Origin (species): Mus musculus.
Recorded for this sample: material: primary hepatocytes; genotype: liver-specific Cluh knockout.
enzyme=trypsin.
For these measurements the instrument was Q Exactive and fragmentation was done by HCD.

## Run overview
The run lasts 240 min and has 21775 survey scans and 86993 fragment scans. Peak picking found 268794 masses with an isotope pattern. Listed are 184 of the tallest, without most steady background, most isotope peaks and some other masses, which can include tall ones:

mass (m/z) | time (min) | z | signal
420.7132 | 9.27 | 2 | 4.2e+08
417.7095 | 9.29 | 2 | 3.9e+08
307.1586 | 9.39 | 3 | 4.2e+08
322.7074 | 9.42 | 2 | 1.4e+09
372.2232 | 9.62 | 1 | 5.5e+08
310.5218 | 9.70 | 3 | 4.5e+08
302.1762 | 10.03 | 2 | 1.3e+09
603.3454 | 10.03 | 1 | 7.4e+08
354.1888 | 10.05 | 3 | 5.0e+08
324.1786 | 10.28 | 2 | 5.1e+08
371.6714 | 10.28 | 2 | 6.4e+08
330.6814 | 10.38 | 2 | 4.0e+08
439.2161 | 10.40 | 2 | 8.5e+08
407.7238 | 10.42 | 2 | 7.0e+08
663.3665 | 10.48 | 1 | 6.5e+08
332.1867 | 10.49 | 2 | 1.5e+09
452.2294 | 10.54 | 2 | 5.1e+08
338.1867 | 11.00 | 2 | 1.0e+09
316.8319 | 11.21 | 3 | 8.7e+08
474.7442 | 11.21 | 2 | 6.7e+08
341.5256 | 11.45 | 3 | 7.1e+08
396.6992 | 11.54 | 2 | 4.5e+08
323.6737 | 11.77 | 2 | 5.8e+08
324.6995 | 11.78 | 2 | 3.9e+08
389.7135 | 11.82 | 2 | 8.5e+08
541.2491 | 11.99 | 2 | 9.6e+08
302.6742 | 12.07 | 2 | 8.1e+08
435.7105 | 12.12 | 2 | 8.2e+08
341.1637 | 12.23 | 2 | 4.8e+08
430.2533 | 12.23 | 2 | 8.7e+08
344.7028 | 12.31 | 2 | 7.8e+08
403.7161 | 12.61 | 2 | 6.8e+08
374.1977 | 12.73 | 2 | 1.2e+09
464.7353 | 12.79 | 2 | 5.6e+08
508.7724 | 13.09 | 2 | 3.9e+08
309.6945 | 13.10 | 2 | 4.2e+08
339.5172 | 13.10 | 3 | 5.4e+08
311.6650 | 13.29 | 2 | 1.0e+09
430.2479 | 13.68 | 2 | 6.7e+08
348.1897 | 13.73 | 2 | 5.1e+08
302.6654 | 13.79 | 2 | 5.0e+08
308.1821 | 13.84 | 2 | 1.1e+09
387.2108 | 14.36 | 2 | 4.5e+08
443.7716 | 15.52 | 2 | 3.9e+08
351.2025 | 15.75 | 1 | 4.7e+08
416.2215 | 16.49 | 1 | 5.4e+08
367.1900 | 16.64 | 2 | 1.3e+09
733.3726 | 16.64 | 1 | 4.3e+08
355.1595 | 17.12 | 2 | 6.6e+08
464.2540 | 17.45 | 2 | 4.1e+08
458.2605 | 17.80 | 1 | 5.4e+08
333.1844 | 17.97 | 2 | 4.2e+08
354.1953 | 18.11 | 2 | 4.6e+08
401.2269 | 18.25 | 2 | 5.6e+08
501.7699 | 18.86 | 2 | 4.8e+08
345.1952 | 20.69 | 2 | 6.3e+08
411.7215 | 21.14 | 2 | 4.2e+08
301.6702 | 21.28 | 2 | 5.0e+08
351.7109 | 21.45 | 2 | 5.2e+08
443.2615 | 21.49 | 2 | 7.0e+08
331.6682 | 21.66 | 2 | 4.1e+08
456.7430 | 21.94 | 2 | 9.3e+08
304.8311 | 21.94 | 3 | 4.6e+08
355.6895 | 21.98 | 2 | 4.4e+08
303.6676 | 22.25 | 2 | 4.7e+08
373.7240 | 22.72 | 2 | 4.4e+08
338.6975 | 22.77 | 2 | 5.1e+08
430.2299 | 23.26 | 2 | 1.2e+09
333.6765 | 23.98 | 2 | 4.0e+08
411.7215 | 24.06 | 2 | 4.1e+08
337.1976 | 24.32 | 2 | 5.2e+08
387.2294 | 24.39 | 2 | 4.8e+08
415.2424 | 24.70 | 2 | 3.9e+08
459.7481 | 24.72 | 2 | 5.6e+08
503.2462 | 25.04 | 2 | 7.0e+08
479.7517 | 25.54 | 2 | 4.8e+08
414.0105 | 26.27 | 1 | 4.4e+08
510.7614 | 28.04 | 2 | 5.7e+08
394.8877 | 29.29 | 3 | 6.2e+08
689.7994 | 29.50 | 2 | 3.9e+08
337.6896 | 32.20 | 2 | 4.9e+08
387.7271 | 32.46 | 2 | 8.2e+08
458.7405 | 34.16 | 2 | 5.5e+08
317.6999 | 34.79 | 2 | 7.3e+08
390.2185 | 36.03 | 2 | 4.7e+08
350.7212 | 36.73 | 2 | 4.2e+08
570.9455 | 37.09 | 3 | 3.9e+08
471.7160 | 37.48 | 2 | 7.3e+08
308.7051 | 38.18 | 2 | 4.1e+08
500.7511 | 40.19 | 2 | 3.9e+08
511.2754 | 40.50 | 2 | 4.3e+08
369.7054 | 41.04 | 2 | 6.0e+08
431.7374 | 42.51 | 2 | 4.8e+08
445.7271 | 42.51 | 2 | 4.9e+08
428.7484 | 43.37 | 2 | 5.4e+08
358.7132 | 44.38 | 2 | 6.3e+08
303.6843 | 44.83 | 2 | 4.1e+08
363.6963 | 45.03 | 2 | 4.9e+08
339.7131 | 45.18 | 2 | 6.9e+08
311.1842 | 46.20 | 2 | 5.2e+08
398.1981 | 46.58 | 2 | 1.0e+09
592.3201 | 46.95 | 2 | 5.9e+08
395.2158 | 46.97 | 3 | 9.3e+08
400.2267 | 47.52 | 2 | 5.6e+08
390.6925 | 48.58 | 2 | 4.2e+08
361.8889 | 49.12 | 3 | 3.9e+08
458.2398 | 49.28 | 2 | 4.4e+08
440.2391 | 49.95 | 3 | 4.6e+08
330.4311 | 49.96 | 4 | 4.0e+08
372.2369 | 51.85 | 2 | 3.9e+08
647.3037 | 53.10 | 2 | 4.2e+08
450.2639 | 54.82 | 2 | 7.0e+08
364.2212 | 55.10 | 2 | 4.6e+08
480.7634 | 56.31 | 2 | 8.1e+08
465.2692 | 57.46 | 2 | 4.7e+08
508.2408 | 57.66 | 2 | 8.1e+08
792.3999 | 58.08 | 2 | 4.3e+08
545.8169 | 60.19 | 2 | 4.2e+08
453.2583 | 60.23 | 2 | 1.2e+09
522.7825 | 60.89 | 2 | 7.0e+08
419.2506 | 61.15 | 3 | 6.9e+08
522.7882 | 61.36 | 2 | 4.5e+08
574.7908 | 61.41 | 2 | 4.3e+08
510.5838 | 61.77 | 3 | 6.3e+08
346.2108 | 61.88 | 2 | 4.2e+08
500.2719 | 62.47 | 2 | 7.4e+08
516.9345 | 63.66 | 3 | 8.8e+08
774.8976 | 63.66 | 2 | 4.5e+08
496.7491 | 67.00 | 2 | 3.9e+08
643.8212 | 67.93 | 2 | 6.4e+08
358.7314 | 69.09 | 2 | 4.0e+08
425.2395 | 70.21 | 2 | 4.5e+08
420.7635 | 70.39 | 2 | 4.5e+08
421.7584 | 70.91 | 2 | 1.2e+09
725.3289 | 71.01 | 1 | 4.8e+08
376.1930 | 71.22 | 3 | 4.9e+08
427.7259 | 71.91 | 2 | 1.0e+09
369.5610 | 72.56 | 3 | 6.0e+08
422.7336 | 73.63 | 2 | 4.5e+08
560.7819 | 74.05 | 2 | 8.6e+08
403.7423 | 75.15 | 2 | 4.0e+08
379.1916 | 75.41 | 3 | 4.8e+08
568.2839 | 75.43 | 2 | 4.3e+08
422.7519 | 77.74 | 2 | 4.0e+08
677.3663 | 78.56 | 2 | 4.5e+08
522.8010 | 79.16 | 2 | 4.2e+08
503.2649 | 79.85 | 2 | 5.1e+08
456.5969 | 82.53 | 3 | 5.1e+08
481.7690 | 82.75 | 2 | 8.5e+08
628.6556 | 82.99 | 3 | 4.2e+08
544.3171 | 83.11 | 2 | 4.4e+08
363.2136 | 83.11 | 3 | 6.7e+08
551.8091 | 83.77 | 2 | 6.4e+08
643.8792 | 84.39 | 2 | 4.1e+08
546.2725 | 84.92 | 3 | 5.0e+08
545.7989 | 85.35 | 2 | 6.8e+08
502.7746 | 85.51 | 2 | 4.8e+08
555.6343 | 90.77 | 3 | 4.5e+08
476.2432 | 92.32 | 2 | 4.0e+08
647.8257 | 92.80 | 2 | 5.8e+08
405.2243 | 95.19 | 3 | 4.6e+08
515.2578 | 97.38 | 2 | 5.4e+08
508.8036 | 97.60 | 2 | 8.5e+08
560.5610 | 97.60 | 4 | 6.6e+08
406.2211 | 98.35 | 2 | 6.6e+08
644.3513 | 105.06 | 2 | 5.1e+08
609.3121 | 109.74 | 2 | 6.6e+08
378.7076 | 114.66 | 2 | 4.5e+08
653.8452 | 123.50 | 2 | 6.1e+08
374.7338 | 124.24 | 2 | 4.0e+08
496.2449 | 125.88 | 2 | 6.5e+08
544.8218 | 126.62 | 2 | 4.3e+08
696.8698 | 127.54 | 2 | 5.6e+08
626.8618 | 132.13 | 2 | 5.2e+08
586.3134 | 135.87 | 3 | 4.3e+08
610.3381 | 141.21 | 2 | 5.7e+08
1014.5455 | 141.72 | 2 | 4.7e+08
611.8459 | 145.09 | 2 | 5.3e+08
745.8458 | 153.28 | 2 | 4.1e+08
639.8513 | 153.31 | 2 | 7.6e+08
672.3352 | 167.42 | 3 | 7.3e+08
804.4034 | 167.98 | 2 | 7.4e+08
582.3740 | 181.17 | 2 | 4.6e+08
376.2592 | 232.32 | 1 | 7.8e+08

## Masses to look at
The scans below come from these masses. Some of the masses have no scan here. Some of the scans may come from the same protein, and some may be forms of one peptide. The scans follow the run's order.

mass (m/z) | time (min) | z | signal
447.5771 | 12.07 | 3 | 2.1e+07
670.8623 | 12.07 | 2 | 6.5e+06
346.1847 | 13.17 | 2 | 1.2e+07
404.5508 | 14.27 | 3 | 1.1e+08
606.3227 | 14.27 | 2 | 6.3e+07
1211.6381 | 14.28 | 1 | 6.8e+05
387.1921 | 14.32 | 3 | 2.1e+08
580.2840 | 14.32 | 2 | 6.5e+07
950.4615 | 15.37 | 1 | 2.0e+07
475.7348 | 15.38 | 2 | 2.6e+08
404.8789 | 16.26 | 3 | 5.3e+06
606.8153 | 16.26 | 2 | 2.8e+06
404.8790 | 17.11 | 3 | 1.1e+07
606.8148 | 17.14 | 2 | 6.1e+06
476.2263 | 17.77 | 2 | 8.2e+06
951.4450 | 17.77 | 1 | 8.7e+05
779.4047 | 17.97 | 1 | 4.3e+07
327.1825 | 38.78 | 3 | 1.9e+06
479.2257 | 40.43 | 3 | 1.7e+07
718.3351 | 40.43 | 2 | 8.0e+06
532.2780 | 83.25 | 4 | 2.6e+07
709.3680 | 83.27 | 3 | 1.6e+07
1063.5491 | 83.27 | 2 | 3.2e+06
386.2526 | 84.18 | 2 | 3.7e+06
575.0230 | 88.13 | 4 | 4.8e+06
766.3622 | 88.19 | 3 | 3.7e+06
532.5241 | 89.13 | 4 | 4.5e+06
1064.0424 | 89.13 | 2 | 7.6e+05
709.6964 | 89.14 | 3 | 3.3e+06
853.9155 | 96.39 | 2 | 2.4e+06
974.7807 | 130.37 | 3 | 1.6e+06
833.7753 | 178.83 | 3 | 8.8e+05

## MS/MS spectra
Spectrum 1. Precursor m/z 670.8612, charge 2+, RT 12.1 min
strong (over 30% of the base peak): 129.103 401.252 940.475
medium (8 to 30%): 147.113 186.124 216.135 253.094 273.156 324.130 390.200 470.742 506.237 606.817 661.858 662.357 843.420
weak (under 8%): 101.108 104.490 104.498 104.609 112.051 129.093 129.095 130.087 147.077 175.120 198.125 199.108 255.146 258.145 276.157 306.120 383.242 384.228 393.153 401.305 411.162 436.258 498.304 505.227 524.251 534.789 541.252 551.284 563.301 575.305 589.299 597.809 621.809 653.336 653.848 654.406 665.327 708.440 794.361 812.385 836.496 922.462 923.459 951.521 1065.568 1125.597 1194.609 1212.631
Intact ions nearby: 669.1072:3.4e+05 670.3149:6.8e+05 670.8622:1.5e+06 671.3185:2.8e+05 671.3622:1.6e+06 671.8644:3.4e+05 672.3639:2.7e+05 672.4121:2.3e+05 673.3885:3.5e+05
Match: KSGKPPLQN(+0.98)NEK - very strong, 99%
Annotated peaks:
  147.113 y1 +K
  276.157 y2 +E
  390.200 y3 +N
  505.227 y4 +N(+0.98)
  843.420 y7 +PLQ
  940.475 y8 +P
  470.742 y8++
  534.789 y9++ +K
  1125.597 y10 +G
  563.301 y10++
  1212.631 y11 +S
  606.817 y11++
  216.135 b2 +KS
  273.156 b3 +G
  401.252 b4 +K
  498.304 b5 +P
  708.440 b7 +PL
  836.496 b8 +Q
  951.521 b9 +N(+0.98)
  1065.568 b10 +N
  1194.609 b11 +E
  597.809 b11++
  129.103 y1-H2O
  130.087 y1-NH3
  258.145 y2-H2O
  922.462 y8-H2O
  923.459 y8-NH3
  198.125 b2-H2O
  199.108 b2-NH3
  255.146 b3-H2O
  383.242 b4-H2O
  384.228 b4-NH3
  589.299 b11-NH3++
  101.108 a1
  661.858 prec-H2O++
  662.357 prec-NH3++
  186.124 internal-GK
  436.258 internal-PPLQ
  551.284 internal-PPLQN(+0.98)
  665.327 internal-PPLQN(+0.98)N

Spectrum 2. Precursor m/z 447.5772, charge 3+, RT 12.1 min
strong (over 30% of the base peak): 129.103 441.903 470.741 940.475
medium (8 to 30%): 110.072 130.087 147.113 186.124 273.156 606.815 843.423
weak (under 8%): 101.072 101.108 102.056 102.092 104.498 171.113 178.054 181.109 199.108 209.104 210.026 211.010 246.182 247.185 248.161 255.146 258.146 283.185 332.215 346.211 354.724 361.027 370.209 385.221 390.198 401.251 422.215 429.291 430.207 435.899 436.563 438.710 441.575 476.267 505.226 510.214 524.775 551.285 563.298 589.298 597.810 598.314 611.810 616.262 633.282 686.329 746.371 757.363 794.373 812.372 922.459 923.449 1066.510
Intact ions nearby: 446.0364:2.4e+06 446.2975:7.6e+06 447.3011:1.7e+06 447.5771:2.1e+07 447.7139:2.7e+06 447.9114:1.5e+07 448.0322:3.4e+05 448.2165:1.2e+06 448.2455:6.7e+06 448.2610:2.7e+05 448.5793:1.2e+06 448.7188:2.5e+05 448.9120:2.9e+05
Same neutral mass as scan 1, in a different charge state and at about the same time. Recurring here: that scan's y1, y3, y4, y7, y8, y8++, y10++ and y11++.
Match: KSGKPPLQN(+0.98)NEK - very strong, 98%
Annotated peaks:
  147.113 y1 +K
  390.198 y3 +NE
  505.226 y4 +N(+0.98)
  633.282 y5 +Q
  746.371 y6 +L
  843.423 y7 +P
  422.215 y7++
  940.475 y8 +P
  470.741 y8++
  563.298 y10++ +GK
  606.815 y11++ +S
  273.156 b3 +KSG
  401.251 b4 +K
  354.724 b7++ +PPL
  476.267 b9++ +QN(+0.98)
  597.810 b11++ +NE
  129.103 y1-H2O
  130.087 y1-NH3
  258.146 y2-H2O
  616.262 y5-NH3
  922.459 y8-H2O
  923.449 y8-NH3
  199.108 b2-NH3
  255.146 b3-H2O
  346.211 b7-NH3++
  524.775 b10-NH3++
  589.298 b11-NH3++
  101.108 a1
  441.575 prec-H2O+++
  441.903 prec-NH3+++
  186.124 internal-GK
  370.209 internal-SGKP
  551.285 internal-PPLQN(+0.98)
  101.072 imm Q
  102.056 imm E
  598.314 b11++ isotope

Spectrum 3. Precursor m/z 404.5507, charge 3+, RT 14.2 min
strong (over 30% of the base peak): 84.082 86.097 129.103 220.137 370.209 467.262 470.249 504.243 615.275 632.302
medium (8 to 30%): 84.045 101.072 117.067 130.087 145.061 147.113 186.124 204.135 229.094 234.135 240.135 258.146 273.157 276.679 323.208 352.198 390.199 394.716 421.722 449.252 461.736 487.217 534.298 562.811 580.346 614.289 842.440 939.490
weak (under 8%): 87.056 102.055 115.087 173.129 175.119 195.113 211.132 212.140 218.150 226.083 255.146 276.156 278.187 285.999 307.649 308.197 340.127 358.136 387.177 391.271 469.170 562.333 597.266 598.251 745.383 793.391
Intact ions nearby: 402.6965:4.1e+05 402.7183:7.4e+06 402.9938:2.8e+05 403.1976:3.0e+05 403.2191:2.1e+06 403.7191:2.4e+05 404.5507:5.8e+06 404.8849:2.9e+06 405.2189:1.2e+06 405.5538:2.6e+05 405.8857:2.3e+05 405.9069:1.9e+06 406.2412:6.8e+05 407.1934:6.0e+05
Against scan 1, the neutral mass is about 129.08 Da lighter. Recurring here: scan 1's y1, y2 and y3. Moved by the same mass, divided by the ion's charge: that scan's y9++ to 470.249 (y8++ here).
Match: SGKPPLQNNEK - very strong, 99%
Annotated peaks:
  147.113 y1 +K
  276.156 y2 +E
  390.199 y3 +N
  504.243 y4 +N
  632.302 y5 +Q
  745.383 y6 +L
  842.440 y7 +P
  421.722 y7++
  939.490 y8 +P
  470.249 y8++
  534.298 y9++ +K
  562.811 y10++ +G
  145.061 b2 +SG
  273.157 b3 +K
  370.209 b4 +P
  467.262 b5 +P
  234.135 b5++
  580.346 b6 +L
  129.103 y1-H2O
  130.087 y1-NH3
  258.146 y2-H2O
  487.217 y4-NH3
  614.289 y5-H2O
  615.275 y5-NH3
  307.649 y5-H2O++
  461.736 y8-NH3++
  255.146 b3-H2O
  352.198 b4-H2O
  449.252 b5-H2O
  562.333 b6-H2O
  117.067 a2
  186.124 internal-GK
  195.113 internal-PP
  229.094 internal-NN
  308.197 internal-PPL
  323.208 internal-KPP
  340.127 internal-NNE-H2O
  358.136 internal-NNE
  84.045 imm E-H2O
  84.082 imm K-NH3
  86.097 imm L/I
  87.056 imm N
  101.072 imm Q
  102.055 imm E

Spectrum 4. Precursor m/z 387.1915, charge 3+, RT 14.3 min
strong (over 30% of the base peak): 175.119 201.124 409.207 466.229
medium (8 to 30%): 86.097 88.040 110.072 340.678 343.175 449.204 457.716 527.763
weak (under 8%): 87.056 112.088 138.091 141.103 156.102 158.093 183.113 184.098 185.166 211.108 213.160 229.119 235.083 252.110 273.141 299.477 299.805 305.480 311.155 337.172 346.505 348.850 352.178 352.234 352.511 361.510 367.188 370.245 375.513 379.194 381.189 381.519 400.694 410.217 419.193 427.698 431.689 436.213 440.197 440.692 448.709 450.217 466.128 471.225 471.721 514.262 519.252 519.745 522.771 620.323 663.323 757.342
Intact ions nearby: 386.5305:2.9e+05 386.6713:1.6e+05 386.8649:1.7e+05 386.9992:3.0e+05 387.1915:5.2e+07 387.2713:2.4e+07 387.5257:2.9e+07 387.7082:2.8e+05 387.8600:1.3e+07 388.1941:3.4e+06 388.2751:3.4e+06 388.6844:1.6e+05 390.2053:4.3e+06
Match: DLNHGRYER - very strong, 99%
Annotated peaks:
  175.119 y1 +R
  340.678 y5++
  409.207 y6++ +H
  273.141 y6+++
  466.229 y7++ +N
  311.155 y7+++
  522.771 y8++ +L
  348.850 y8+++
  229.119 b2 +DL
  158.093 y1-NH3
  663.323 y5-NH3
  400.694 y6-NH3++
  457.716 y7-NH3++
  514.262 y8-NH3++
  211.108 b2-H2O
  88.040 a1
  201.124 a2
  381.189 prec-H2O+++
  381.519 prec-NH3+++
  252.110 internal-NH
  86.097 imm L/I
  87.056 imm N
  110.072 imm H
  112.088 imm R-NH3

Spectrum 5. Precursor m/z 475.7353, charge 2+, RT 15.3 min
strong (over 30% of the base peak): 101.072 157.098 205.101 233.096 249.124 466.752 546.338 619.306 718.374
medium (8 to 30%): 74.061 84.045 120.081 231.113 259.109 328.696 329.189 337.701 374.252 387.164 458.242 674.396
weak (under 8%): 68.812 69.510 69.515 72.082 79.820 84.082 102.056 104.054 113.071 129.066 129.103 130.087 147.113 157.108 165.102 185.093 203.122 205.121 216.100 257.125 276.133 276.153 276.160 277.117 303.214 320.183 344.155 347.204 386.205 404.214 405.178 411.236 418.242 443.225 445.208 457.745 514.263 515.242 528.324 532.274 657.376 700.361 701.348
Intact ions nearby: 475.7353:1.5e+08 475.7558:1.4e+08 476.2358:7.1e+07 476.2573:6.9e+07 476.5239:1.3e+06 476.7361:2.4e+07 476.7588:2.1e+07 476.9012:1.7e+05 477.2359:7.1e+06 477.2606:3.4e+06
Match: TMVSQQEK - very strong, 99%
Annotated peaks:
  147.113 y1 +K
  276.153 y2 +E
  404.214 y3 +Q
  532.274 y4 +Q
  619.306 y5 +S
  718.374 y6 +V
  233.096 b2 +TM
  129.103 y1-H2O
  130.087 y1-NH3
  386.205 y3-H2O
  514.263 y4-H2O
  515.242 y4-NH3
  700.361 y6-H2O
  701.348 y6-NH3
  74.061 a1
  205.101 a2
  344.155 internal-SQQ
  443.225 internal-VSQQ
  72.082 imm V
  84.045 imm E-H2O
  84.082 imm K-NH3
  101.072 imm Q
  102.056 imm E
  104.054 imm M

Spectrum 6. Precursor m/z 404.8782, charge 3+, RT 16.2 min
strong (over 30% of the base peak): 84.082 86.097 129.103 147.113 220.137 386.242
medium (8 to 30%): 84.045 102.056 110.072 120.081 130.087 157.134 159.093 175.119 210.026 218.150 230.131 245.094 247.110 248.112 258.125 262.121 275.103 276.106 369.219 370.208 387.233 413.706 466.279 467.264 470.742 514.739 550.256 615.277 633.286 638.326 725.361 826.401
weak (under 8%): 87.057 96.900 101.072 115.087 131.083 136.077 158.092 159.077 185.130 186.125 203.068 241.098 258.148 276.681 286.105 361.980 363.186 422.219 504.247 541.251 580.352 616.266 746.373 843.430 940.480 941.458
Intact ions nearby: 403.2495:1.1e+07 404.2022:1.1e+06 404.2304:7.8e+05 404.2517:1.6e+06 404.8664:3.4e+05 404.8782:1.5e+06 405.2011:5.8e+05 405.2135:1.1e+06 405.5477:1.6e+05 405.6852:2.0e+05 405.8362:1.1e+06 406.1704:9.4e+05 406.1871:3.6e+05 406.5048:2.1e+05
Compared with scan 3, the neutral mass is about 0.98 Da heavier. The peaks in common include scan 3's b4, b5, b6, y1 and y4. Shifted by that mass, divided by the ion's charge: that scan's y5 to 633.286, y6 to 746.373, y7 to 843.430, y7++ to 422.219, y8 to 940.480.
Match: SGKPPLQ(+0.98)NNEK - strong, 85%; else SGKPPLQN(+0.98)NEK - very weak, 5%; else SGKPPLQNN(+0.98)EK - very weak, 5%
Annotated peaks for the leading candidate:
  147.113 y1 +K
  504.247 y4 +NNE
  633.286 y5 +Q(+0.98)
  746.373 y6 +L
  843.430 y7 +P
  422.219 y7++
  940.480 y8 +P
  470.742 y8++
  370.208 b4
  467.264 b5 +P
  580.352 b6 +L
  129.103 y1-H2O
  130.087 y1-NH3
  258.148 y2-H2O
  615.277 y5-H2O
  616.266 y5-NH3
  826.401 y7-NH3
  413.706 y7-NH3++
  84.045 imm E-H2O
  84.082 imm K-NH3
  86.097 imm L/I
  87.057 imm N
  102.056 imm E

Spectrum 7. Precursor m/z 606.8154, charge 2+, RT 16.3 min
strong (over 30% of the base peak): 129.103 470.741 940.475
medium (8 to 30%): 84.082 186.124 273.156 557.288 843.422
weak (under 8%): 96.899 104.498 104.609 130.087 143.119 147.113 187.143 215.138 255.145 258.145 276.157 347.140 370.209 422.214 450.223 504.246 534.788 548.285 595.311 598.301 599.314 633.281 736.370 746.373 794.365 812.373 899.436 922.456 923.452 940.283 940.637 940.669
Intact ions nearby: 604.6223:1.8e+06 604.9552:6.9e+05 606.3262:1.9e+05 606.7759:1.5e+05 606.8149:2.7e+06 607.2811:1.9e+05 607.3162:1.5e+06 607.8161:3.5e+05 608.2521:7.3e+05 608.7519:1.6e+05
The same neutral mass as scan 6, in a different charge state and at about the same time. Shared peaks include that scan's y1, y4, y5, y6, y7, y7++, y8 and y8++.
Match: SGKPPLQ(+0.98)NNEK - strong, 90%
Annotated peaks:
  147.113 y1 +K
  276.157 y2 +E
  504.246 y4 +NN
  633.281 y5 +Q(+0.98)
  746.373 y6 +L
  843.422 y7 +P
  422.214 y7++
  940.475 y8 +P
  470.741 y8++
  534.788 y9++ +K
  273.156 b3 +SGK
  370.209 b4 +P
  129.103 y1-H2O
  130.087 y1-NH3
  258.145 y2-H2O
  922.456 y8-H2O
  923.452 y8-NH3
  255.145 b3-H2O
  598.301 prec-NH3++
  186.124 internal-GK
  84.082 imm K-NH3

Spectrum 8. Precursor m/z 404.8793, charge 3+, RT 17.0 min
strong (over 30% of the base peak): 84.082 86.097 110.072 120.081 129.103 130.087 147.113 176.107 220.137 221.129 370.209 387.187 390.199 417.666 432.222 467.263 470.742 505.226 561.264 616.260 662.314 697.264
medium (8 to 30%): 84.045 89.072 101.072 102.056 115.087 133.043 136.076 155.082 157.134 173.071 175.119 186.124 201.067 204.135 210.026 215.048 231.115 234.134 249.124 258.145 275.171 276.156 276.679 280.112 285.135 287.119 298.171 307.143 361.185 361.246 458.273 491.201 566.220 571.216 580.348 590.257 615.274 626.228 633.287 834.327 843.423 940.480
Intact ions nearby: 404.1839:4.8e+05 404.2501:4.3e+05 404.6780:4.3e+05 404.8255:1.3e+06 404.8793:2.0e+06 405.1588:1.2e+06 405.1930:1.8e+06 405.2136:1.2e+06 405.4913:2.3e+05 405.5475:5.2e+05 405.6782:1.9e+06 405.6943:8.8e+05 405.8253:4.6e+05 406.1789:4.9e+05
Same neutral mass as scan 7, in a different charge state. A modification may sit on another residue here, which would move the fragments between the two sites. The peaks in common include scan 7's b4, y1, y2, y5, y7, y8 and y8++.
Match: SGKPPLQN(+0.98)NEK - strong, 90%; else SGKPPLQNN(+0.98)EK - very weak, 5%
Annotated peaks for the leading candidate:
  147.113 y1 +K
  276.156 y2 +E
  390.199 y3 +N
  505.226 y4 +N(+0.98)
  633.287 y5 +Q
  843.423 y7 +PL
  940.480 y8 +P
  470.742 y8++
  370.209 b4
  467.263 b5 +P
  234.134 b5++
  580.348 b6 +L
  129.103 y1-H2O
  130.087 y1-NH3
  258.145 y2-H2O
  615.274 y5-H2O
  616.260 y5-NH3
  84.045 imm E-H2O
  84.082 imm K-NH3
  86.097 imm L/I
  101.072 imm Q
  102.056 imm E

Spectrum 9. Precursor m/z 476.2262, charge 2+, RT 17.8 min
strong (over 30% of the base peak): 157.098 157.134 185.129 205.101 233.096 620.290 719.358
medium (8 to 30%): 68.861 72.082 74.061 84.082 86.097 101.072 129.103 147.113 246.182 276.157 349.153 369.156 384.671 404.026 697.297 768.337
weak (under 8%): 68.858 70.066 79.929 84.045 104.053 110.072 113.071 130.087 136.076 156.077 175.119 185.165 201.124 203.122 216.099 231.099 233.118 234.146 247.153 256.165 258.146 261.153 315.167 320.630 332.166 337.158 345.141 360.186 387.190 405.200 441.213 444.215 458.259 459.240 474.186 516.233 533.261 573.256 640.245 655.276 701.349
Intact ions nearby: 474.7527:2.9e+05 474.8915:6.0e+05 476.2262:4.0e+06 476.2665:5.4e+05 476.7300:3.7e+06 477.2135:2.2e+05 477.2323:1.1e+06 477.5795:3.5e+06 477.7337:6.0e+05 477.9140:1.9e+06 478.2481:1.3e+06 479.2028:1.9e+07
Relative to scan 5, the neutral mass is about 0.98 Da heavier. Recurring here: scan 5's b2, y1 and y2. Moved by the same mass: that scan's y3 to 405.200, y4 to 533.261, y5 to 620.290, y6 to 719.358.
Match: TMVSQQ(+0.98)EK - very strong, 98%
Annotated peaks:
  147.113 y1 +K
  276.157 y2 +E
  405.200 y3 +Q(+0.98)
  533.261 y4 +Q
  620.290 y5 +S
  719.358 y6 +V
  360.186 y6++
  233.096 b2 +TM
  332.166 b3 +V
  129.103 y1-H2O
  130.087 y1-NH3
  258.146 y2-H2O
  387.190 y3-H2O
  516.233 y4-NH3
  701.349 y6-H2O
  74.061 a1
  205.101 a2
  315.167 internal-VSQ
  345.141 internal-SQQ(+0.98)
  474.186 internal-SQQ(+0.98)E
  72.082 imm V
  84.045 imm E-H2O
  84.082 imm K-NH3
  101.072 imm Q
  104.053 imm M

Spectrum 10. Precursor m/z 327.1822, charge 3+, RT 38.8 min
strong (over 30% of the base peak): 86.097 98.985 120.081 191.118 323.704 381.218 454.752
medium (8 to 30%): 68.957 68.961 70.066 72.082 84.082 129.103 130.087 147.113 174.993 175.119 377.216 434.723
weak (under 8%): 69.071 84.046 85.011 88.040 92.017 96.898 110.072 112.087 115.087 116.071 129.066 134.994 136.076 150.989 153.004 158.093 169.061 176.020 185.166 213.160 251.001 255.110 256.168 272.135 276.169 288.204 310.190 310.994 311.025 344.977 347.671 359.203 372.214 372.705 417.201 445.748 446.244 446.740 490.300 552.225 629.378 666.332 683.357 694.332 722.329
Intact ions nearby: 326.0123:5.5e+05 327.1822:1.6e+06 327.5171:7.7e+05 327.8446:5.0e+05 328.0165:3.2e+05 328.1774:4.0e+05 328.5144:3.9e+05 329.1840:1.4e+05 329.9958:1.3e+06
Match: AFDRITTR - very strong, 99%
Annotated peaks:
  175.119 y1 +R
  276.169 y2 +T
  377.216 y3 +T
  490.300 y4 +I
  323.704 y5++ +R
  381.218 y6++ +D
  454.752 y7++ +F
  158.093 y1-NH3
  359.203 y3-H2O
  629.378 y5-NH3
  372.214 y6-H2O++
  372.705 y6-NH3++
  445.748 y7-H2O++
  191.118 a2
  272.135 internal-DR
  86.097 imm L/I
  88.040 imm D
  112.087 imm R-NH3
  120.081 imm F

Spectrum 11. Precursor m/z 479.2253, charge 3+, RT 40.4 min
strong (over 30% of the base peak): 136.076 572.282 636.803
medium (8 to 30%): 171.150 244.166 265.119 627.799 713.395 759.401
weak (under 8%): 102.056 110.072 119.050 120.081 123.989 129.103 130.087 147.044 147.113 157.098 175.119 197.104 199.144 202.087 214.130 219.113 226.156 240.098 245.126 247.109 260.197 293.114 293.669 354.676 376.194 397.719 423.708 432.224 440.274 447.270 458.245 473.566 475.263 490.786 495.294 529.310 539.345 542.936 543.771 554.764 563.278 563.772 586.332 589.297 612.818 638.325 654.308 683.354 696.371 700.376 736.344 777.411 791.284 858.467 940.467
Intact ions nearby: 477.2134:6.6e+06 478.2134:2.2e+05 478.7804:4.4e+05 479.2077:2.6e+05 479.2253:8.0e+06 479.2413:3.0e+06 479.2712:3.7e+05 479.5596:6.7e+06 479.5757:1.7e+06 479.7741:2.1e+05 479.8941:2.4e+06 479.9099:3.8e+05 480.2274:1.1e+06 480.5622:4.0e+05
Match: YEGEYRYVNSR - very strong, 99%
Annotated peaks:
  175.119 y1 +R
  376.194 y3 +NS
  475.263 y4 +V
  638.325 y5 +Y
  397.719 y6++ +R
  543.771 y8++ +EY
  572.282 y9++ +G
  636.803 y10++ +E
  293.114 b2 +YE
  245.126 y2-NH3
  940.467 y7-NH3
  563.278 y9-H2O++
  563.772 y9-NH3++
  627.799 y10-H2O++
  265.119 a2
  102.056 imm E
  136.076 imm Y
Likely co-fragmented peptide: GRPFDYNGPREK, 3+, precursor 479.24. Ions: y1 147.113, b2 214.130, y4 529.310, y5 586.332, y6 700.376, b6 736.344

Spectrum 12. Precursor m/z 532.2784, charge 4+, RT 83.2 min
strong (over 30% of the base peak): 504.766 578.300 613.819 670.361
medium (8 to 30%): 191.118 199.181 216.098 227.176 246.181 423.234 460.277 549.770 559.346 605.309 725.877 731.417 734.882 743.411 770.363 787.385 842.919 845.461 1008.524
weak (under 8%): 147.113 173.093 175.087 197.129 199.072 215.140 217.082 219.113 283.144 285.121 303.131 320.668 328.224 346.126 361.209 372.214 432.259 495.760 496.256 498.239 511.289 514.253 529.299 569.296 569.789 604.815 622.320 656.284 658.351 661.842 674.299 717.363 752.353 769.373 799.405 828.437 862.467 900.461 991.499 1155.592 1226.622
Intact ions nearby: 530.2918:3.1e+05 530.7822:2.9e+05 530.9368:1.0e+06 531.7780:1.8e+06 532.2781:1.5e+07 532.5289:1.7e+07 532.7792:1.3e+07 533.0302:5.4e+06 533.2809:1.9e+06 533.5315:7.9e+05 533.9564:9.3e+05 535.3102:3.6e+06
Match: LITNSEEIAFYNGNKREK - very strong, 99%
Annotated peaks:
  147.113 y1 +K
  432.259 y3 +RE
  731.417 y6 +GNK
  845.461 y7 +N
  423.234 y7++
  1008.524 y8 +Y
  504.766 y8++
  1155.592 y9 +F
  578.300 y9++
  1226.622 y10 +A
  613.819 y10++
  670.361 y11++ +I
  734.882 y12++ +E
  799.405 y13++ +E
  842.919 y14++ +S
  227.176 b2 +LI
  328.224 b3 +T
  529.299 b5 +NS
  787.385 b7 +EE
  900.461 b8 +I
  828.437 y7-NH3
  991.499 y8-NH3
  495.760 y8-H2O++
  496.256 y8-NH3++
  569.296 y9-H2O++
  569.789 y9-NH3++
  604.815 y10-H2O++
  605.309 y10-NH3++
  661.842 y11-NH3++
  725.877 y12-H2O++
  511.289 b5-H2O
  769.373 b7-H2O
  770.363 b7-NH3
  199.181 a2
  191.118 internal-AF-CO
  197.129 internal-IT-H2O
  199.072 internal-SE-H2O
  215.140 internal-IT
  216.098 internal-TN
  217.082 internal-SE
  219.113 internal-AF
  285.121 internal-TNS-H2O
  303.131 internal-TNS
  346.126 internal-SEE

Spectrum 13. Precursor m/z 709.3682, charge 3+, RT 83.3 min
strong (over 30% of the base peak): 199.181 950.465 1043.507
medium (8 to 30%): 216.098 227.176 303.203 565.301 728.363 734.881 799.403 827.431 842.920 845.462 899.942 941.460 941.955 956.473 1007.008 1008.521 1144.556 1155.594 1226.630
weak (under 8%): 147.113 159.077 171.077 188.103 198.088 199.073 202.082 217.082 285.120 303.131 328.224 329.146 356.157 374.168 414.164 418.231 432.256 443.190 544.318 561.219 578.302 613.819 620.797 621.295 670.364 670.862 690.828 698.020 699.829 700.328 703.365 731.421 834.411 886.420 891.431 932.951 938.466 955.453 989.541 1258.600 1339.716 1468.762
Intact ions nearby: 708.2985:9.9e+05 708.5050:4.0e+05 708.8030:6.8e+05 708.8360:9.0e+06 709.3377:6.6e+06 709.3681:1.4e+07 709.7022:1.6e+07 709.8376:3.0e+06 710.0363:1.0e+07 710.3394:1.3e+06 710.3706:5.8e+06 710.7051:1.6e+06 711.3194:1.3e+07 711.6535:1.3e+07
The same neutral mass as scan 12, at another charge and at about the same time. The peaks in common include that scan's y9, y9++, y10, y10++, y11++, y12++, y13++ and y14++.
Match: LITNSEEIAFYNGNKREK - very strong, 99%
Annotated peaks:
  147.113 y1 +K
  432.256 y3 +RE
  731.421 y6 +GNK
  845.462 y7 +N
  1008.521 y8 +Y
  1155.594 y9 +F
  578.302 y9++
  1226.630 y10 +A
  613.819 y10++
  1339.716 y11 +I
  670.364 y11++
  1468.762 y12 +E
  734.881 y12++
  799.403 y13++ +E
  842.920 y14++ +S
  899.942 y15++ +N
  950.465 y16++ +T
  1007.008 y17++ +I
  227.176 b2 +LI
  328.224 b3 +T
  834.411 y14-NH3++
  891.431 y15-NH3++
  941.460 y16-H2O++
  941.955 y16-NH3++
  199.181 a2
  703.365 prec-H2O+++
  188.103 internal-TN-CO
  198.088 internal-TN-H2O
  199.073 internal-SE-H2O
  202.082 internal-NS
  216.098 internal-TN
  217.082 internal-SE
  285.120 internal-TNS-H2O
  303.131 internal-TNS
  670.862 y11++ isotope
Likely co-fragmented peptide: ASNTSEVYFDGVK, 2+, precursor 708.84. Ions: b2 159.077, y3 303.203, b4 374.168, y4 418.231, y5 565.301, y6 728.363, y7 827.431, y8 956.473, y9 1043.507, y10 1144.556, y11 1258.600

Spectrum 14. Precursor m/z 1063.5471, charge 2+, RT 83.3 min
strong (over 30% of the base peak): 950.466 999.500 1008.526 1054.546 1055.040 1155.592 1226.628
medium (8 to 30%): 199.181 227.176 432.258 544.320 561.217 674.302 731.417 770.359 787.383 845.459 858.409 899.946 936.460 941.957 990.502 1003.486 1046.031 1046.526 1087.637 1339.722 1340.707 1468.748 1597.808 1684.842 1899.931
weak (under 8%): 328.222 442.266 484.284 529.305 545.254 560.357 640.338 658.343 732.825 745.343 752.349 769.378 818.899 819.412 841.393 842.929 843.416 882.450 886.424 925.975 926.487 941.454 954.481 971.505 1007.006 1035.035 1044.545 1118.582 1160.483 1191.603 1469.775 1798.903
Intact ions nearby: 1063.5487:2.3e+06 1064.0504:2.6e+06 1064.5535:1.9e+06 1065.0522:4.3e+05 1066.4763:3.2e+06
The same neutral mass as scan 13, at another charge and at about the same time. The peaks in common include scan 13's y9, y10, y11, y12, y14++, y15++, y16++ and y17++.
Match: LITNSEEIAFYNGNKREK - very strong, 99%
Annotated peaks:
  432.258 y3 +REK
  560.357 y4 +K
  731.417 y6 +GN
  845.459 y7 +N
  1008.526 y8 +Y
  1155.592 y9 +F
  1226.628 y10 +A
  1339.722 y11 +I
  1468.748 y12 +E
  1597.808 y13 +E
  1684.842 y14 +S
  842.929 y14++
  1798.903 y15 +N
  899.946 y15++
  1899.931 y16 +T
  950.466 y16++
  1007.006 y17++ +I
  227.176 b2 +LI
  328.222 b3 +T
  442.266 b4 +N
  529.305 b5 +S
  658.343 b6 +E
  787.383 b7 +E
  971.505 b9 +IA
  1118.582 b10 +F
  925.975 b16++
  990.502 b17++ +E
  941.454 y16-H2O++
  941.957 y16-NH3++
  640.338 b6-H2O
  769.378 b7-H2O
  770.359 b7-NH3
  882.450 b8-H2O
  954.481 b9-NH3
  199.181 a2
  1054.546 prec-H2O++
  1055.040 prec-NH3++

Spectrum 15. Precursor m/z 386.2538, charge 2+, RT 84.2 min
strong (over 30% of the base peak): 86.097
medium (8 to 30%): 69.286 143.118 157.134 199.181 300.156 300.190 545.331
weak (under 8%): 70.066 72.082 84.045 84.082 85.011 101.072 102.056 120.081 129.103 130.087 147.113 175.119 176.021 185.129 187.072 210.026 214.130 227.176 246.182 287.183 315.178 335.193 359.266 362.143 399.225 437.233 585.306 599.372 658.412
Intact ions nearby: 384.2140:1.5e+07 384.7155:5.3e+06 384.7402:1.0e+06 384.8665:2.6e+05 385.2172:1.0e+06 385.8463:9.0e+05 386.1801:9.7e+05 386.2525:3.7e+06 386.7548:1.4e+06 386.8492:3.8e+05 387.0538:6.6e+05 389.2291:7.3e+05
Match: unidentified

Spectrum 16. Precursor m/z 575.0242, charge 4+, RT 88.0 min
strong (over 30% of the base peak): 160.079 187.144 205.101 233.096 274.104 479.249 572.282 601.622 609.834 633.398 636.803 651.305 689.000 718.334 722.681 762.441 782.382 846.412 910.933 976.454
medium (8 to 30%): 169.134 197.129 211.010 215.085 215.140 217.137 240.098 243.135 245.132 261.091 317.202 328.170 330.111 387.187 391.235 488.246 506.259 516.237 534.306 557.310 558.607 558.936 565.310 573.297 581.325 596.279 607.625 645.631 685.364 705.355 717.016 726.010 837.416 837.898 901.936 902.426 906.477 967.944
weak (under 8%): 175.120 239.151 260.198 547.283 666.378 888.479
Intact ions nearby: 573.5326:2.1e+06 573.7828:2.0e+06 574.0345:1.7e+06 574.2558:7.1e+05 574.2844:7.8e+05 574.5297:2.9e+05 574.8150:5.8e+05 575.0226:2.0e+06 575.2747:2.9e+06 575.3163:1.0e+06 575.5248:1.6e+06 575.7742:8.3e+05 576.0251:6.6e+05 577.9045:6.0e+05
Against scan 11, the neutral mass is about 861.41 Da heavier. The peaks in common include that scan's y1, y9++ and y10++.
Match: MTIMEQKYEGEYRYVNSR - very strong, 99%
Annotated peaks:
  175.120 y1 +R
  479.249 y7++
  572.282 y9++ +GE
  636.803 y10++ +E
  718.334 y11++ +Y
  782.382 y12++ +K
  846.412 y13++ +Q
  910.933 y14++ +E
  607.625 y14+++
  976.454 y15++ +M
  651.305 y15+++
  689.000 y16+++ +I
  722.681 y17+++ +T
  233.096 b2 +MT
  837.898 y13-NH3++
  901.936 y14-H2O++
  902.426 y14-NH3++
  967.944 y15-NH3++
  215.085 b2-H2O
  328.170 b3-H2O
  205.101 a2
  187.144 internal-TI-CO
  197.129 internal-TI-H2O
  215.140 internal-TI
  217.137 internal-IM-CO
  245.132 internal-IM
  261.091 internal-ME

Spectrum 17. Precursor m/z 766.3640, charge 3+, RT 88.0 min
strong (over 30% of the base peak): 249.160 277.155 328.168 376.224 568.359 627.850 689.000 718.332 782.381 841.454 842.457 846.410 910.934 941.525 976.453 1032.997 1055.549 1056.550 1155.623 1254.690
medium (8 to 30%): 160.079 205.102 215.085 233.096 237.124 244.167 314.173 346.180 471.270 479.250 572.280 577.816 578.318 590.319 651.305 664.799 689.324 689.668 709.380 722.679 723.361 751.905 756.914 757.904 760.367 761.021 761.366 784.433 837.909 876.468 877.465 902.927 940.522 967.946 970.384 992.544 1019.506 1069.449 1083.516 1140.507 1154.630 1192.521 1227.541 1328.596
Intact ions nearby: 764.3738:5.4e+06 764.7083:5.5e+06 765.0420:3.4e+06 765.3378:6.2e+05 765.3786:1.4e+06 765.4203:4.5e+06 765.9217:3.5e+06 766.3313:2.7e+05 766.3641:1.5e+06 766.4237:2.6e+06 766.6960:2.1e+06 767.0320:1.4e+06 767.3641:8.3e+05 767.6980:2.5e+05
The same neutral mass as scan 16, at another charge and at about the same time. Recurring here: scan 16's y11++, y12++, y13++, y14++, y15++, y15+++, y16+++ and y17+++.
Match: MTIMEQKYEGEYRYVNSR - very strong, 99%
Annotated peaks:
  479.250 y7++
  572.280 y9++ +GE
  718.332 y11++ +YE
  782.381 y12++ +K
  846.410 y13++ +Q
  910.934 y14++ +E
  976.453 y15++ +M
  651.305 y15+++
  1032.997 y16++ +I
  689.000 y16+++
  1083.516 y17++ +T
  722.679 y17+++
  233.096 b2 +MT
  346.180 b3 +I
  967.946 y15-NH3++
  215.085 b2-H2O
  328.168 b3-H2O
  205.102 a2
Likely co-fragmented peptide: IYVVDVGSEPRAPK, 2+, precursor 765.42. Ions: y2 244.167, b2 277.155, b3 376.224, y5 568.359, b5 590.319, y7 784.433, y8 841.454, y9 940.522, y10 1055.549

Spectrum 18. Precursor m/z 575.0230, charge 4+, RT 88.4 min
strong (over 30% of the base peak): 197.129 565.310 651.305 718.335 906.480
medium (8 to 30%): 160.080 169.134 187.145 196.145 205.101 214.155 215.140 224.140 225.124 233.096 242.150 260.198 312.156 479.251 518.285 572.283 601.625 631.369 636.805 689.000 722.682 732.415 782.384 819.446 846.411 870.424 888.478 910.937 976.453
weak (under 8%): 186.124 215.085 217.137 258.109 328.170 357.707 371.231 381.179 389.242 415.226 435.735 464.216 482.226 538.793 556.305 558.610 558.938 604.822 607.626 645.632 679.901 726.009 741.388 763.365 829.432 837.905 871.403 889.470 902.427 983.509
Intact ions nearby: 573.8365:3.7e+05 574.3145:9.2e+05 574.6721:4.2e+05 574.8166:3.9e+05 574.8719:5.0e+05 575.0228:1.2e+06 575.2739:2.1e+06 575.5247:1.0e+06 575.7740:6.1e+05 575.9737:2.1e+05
Same precursor as scan 16 and at about the same time. The peaks in common include that scan's y12++, y13++, y14++, y14+++, y15++, y15+++, y16+++ and y17+++.
Match: MTIMEQKYEGEYRYVNSR - very strong, 99%
Annotated peaks:
  479.251 y7++
  572.283 y9++ +GE
  636.805 y10++ +E
  718.335 y11++ +Y
  782.384 y12++ +K
  846.411 y13++ +Q
  910.937 y14++ +E
  607.626 y14+++
  976.453 y15++ +M
  651.305 y15+++
  689.000 y16+++ +I
  722.682 y17+++ +T
  233.096 b2 +MT
  837.905 y13-NH3++
  902.427 y14-NH3++
  215.085 b2-H2O
  328.170 b3-H2O
  205.101 a2
  464.216 internal-YVNS

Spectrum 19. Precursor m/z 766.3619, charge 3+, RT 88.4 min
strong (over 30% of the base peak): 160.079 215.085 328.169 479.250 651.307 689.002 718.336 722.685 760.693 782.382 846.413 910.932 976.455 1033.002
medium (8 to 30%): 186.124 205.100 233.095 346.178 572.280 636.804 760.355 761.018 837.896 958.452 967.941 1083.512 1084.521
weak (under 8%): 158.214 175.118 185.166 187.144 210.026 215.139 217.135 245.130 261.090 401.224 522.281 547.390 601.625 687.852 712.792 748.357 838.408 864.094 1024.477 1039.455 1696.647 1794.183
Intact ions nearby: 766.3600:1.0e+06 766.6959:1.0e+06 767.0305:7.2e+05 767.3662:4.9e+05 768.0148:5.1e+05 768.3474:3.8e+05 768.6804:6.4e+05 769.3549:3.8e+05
The same neutral mass as scan 18, at another charge and at about the same time. The peaks in common include that scan's y11++, y12++, y13++, y14++, y15++, y15+++, y16+++ and y17+++.
Match: MTIMEQKYEGEYRYVNSR - very strong, 99%
Annotated peaks:
  175.118 y1 +R
  479.250 y7++
  572.280 y9++ +GE
  636.804 y10++ +E
  718.336 y11++ +Y
  782.382 y12++ +K
  846.413 y13++ +Q
  910.932 y14++ +E
  976.455 y15++ +M
  651.307 y15+++
  1033.002 y16++ +I
  689.002 y16+++
  1083.512 y17++ +T
  722.685 y17+++
  233.095 b2 +MT
  346.178 b3 +I
  837.896 y13-NH3++
  967.941 y15-NH3++
  1024.477 y16-NH3++
  215.085 b2-H2O
  328.169 b3-H2O
  205.100 a2
  760.355 prec-H2O+++
  760.693 prec-NH3+++
  187.144 internal-TI-CO
  215.139 internal-TI
  245.130 internal-IM
  261.090 internal-ME

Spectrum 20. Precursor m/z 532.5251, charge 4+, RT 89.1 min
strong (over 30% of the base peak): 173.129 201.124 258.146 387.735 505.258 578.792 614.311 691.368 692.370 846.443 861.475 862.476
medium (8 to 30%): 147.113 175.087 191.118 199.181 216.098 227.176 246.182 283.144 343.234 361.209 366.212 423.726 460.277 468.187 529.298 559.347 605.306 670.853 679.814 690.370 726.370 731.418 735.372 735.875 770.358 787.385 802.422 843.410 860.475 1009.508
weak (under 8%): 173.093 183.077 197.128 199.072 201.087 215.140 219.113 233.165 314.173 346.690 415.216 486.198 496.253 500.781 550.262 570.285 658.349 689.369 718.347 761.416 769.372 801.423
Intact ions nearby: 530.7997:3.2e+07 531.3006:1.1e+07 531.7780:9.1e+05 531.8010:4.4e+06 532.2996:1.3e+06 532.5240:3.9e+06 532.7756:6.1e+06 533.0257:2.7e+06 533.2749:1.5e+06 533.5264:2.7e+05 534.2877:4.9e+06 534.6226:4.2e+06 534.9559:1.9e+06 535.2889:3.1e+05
Compared with scan 12, the neutral mass is about 0.99 Da heavier. Shared peaks include that scan's b2, b5, b7, y1 and y6. Shifted by that mass, divided by the ion's charge: scan 12's y7 to 846.443, y7++ to 423.726, y8 to 1009.508, y8++ to 505.258, y9++ to 578.792.
Match: LITNSEEIAFYN(+0.98)GNKREK - very strong, 99%
Annotated peaks:
  147.113 y1 +K
  731.418 y6
  366.212 y6++
  846.443 y7 +N(+0.98)
  423.726 y7++
  1009.508 y8 +Y
  505.258 y8++
  578.792 y9++ +F
  614.311 y10++ +A
  670.853 y11++ +I
  735.372 y12++ +E
  843.410 y14++ +SE
  227.176 b2 +LI
  529.298 b5 +TNS
  787.385 b7 +EE
  258.146 y2-H2O
  415.216 y7-NH3++
  496.253 y8-H2O++
  605.306 y10-H2O++
  726.370 y12-H2O++
  769.372 b7-H2O
  770.358 b7-NH3
  199.181 a2
  314.173 internal-EIA
  735.875 y12++ isotope

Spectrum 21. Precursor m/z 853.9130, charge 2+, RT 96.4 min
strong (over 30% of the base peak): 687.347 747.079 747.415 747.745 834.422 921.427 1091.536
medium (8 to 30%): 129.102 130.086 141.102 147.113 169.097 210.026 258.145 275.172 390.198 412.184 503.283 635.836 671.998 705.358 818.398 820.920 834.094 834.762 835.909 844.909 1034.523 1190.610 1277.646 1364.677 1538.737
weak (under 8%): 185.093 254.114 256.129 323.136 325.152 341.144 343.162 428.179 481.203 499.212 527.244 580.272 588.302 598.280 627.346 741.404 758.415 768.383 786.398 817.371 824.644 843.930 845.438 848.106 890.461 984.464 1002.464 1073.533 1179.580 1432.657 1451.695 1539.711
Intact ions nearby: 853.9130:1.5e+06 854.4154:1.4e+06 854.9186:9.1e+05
Match: IANSMVSTWTGPPAM(+15.99)K - very weak, 15%; else AAAEATQETVESLMQK - very weak, 15%
Annotated peaks for the leading candidate:
  147.113 y1 +K
  1190.610 y11
  1091.536 b10
  129.102 y1-H2O
  130.086 y1-NH3
  844.909 prec-H2O++

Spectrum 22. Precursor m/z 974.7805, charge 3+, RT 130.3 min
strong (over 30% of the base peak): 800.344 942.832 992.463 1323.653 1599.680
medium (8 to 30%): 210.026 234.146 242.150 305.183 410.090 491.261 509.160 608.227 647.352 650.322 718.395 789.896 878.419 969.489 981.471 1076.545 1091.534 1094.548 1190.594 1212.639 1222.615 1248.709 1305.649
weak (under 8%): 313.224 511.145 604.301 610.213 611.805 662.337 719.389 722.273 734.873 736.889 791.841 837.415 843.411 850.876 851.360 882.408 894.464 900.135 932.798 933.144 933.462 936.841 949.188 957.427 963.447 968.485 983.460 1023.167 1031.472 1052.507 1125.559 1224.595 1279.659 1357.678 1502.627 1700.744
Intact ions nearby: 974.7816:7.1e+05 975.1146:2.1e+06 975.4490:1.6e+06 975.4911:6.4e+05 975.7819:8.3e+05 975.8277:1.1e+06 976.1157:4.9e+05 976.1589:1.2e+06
Match: none found

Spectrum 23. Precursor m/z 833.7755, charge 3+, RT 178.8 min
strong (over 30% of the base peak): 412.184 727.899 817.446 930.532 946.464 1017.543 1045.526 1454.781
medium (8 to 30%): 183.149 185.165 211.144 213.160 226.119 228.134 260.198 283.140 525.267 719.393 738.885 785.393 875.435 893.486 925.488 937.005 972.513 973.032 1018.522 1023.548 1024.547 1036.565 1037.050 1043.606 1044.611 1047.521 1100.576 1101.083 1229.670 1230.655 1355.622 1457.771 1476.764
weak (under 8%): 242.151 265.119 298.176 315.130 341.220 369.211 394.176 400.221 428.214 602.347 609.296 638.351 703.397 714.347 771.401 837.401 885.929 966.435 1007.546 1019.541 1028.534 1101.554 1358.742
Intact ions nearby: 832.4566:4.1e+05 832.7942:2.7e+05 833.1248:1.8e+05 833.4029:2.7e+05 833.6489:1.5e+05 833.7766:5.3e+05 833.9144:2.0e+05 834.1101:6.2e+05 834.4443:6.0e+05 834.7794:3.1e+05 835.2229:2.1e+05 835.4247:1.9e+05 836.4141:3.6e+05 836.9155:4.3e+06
Match: unidentified

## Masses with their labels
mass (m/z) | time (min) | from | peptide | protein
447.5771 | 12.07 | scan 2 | KSGKPPLQN(+0.98)NEK | Abcd3
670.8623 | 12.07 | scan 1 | KSGKPPLQN(+0.98)NEK | Abcd3
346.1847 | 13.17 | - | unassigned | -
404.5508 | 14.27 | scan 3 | SGKPPLQNNEK | Abcd3
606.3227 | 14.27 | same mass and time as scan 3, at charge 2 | SGKPPLQNNEK | Abcd3
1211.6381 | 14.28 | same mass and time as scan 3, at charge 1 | SGKPPLQNNEK | Abcd3
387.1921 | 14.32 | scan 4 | DLNHGRYER | Abcd3
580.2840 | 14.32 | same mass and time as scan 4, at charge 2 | DLNHGRYER | Abcd3
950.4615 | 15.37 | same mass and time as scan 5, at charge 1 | TMVSQQEK | Abcd3
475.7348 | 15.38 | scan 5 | TMVSQQEK | Abcd3
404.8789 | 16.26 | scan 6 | SGKPPLQ(+0.98)NNEK (site uncertain) | Abcd3
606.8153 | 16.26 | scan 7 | SGKPPLQ(+0.98)NNEK | Abcd3
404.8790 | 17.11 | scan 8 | SGKPPLQN(+0.98)NEK (site uncertain) | Abcd3
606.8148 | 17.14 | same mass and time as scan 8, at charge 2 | SGKPPLQN(+0.98)NEK (site uncertain) | Abcd3
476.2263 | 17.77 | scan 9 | TMVSQQ(+0.98)EK | Abcd3
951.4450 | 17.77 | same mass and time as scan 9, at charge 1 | TMVSQQ(+0.98)EK | Abcd3
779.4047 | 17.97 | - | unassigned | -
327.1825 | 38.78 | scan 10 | AFDRITTR | Eif3d
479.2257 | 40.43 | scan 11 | YEGEYRYVNSR | Abcd3
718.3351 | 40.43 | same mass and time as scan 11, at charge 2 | YEGEYRYVNSR | Abcd3
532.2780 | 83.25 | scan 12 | LITNSEEIAFYNGNKREK | Abcd3
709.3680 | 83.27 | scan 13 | LITNSEEIAFYNGNKREK | Abcd3
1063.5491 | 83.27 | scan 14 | LITNSEEIAFYNGNKREK | Abcd3
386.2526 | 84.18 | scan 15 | unassigned | -
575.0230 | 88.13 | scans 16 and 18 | MTIMEQKYEGEYRYVNSR | Abcd3
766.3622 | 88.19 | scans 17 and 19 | MTIMEQKYEGEYRYVNSR | Abcd3
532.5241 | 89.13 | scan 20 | LITNSEEIAFYN(+0.98)GNKREK | Abcd3
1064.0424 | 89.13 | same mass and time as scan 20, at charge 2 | LITNSEEIAFYN(+0.98)GNKREK | Abcd3
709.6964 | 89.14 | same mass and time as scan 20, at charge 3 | LITNSEEIAFYN(+0.98)GNKREK | Abcd3
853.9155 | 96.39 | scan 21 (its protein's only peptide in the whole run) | IANSMVSTWTGPPAM(+15.99)K (only a guess) | Taf2, if the peptide is right (rests on one peptide)
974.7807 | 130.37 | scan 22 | unassigned | -
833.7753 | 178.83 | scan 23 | unassigned | -

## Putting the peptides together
- Scans 1, 2, 3, 4, 5, 6, 7, 8, 9, 11, 12, 13, 14, 16, 17, 18, 19 and 20: 7 peptides of ATP-binding cassette sub-family D member 3 (Abcd3, P55096). These scans cover residues 39-50, 254-289 and 400-416 of its 659 residues.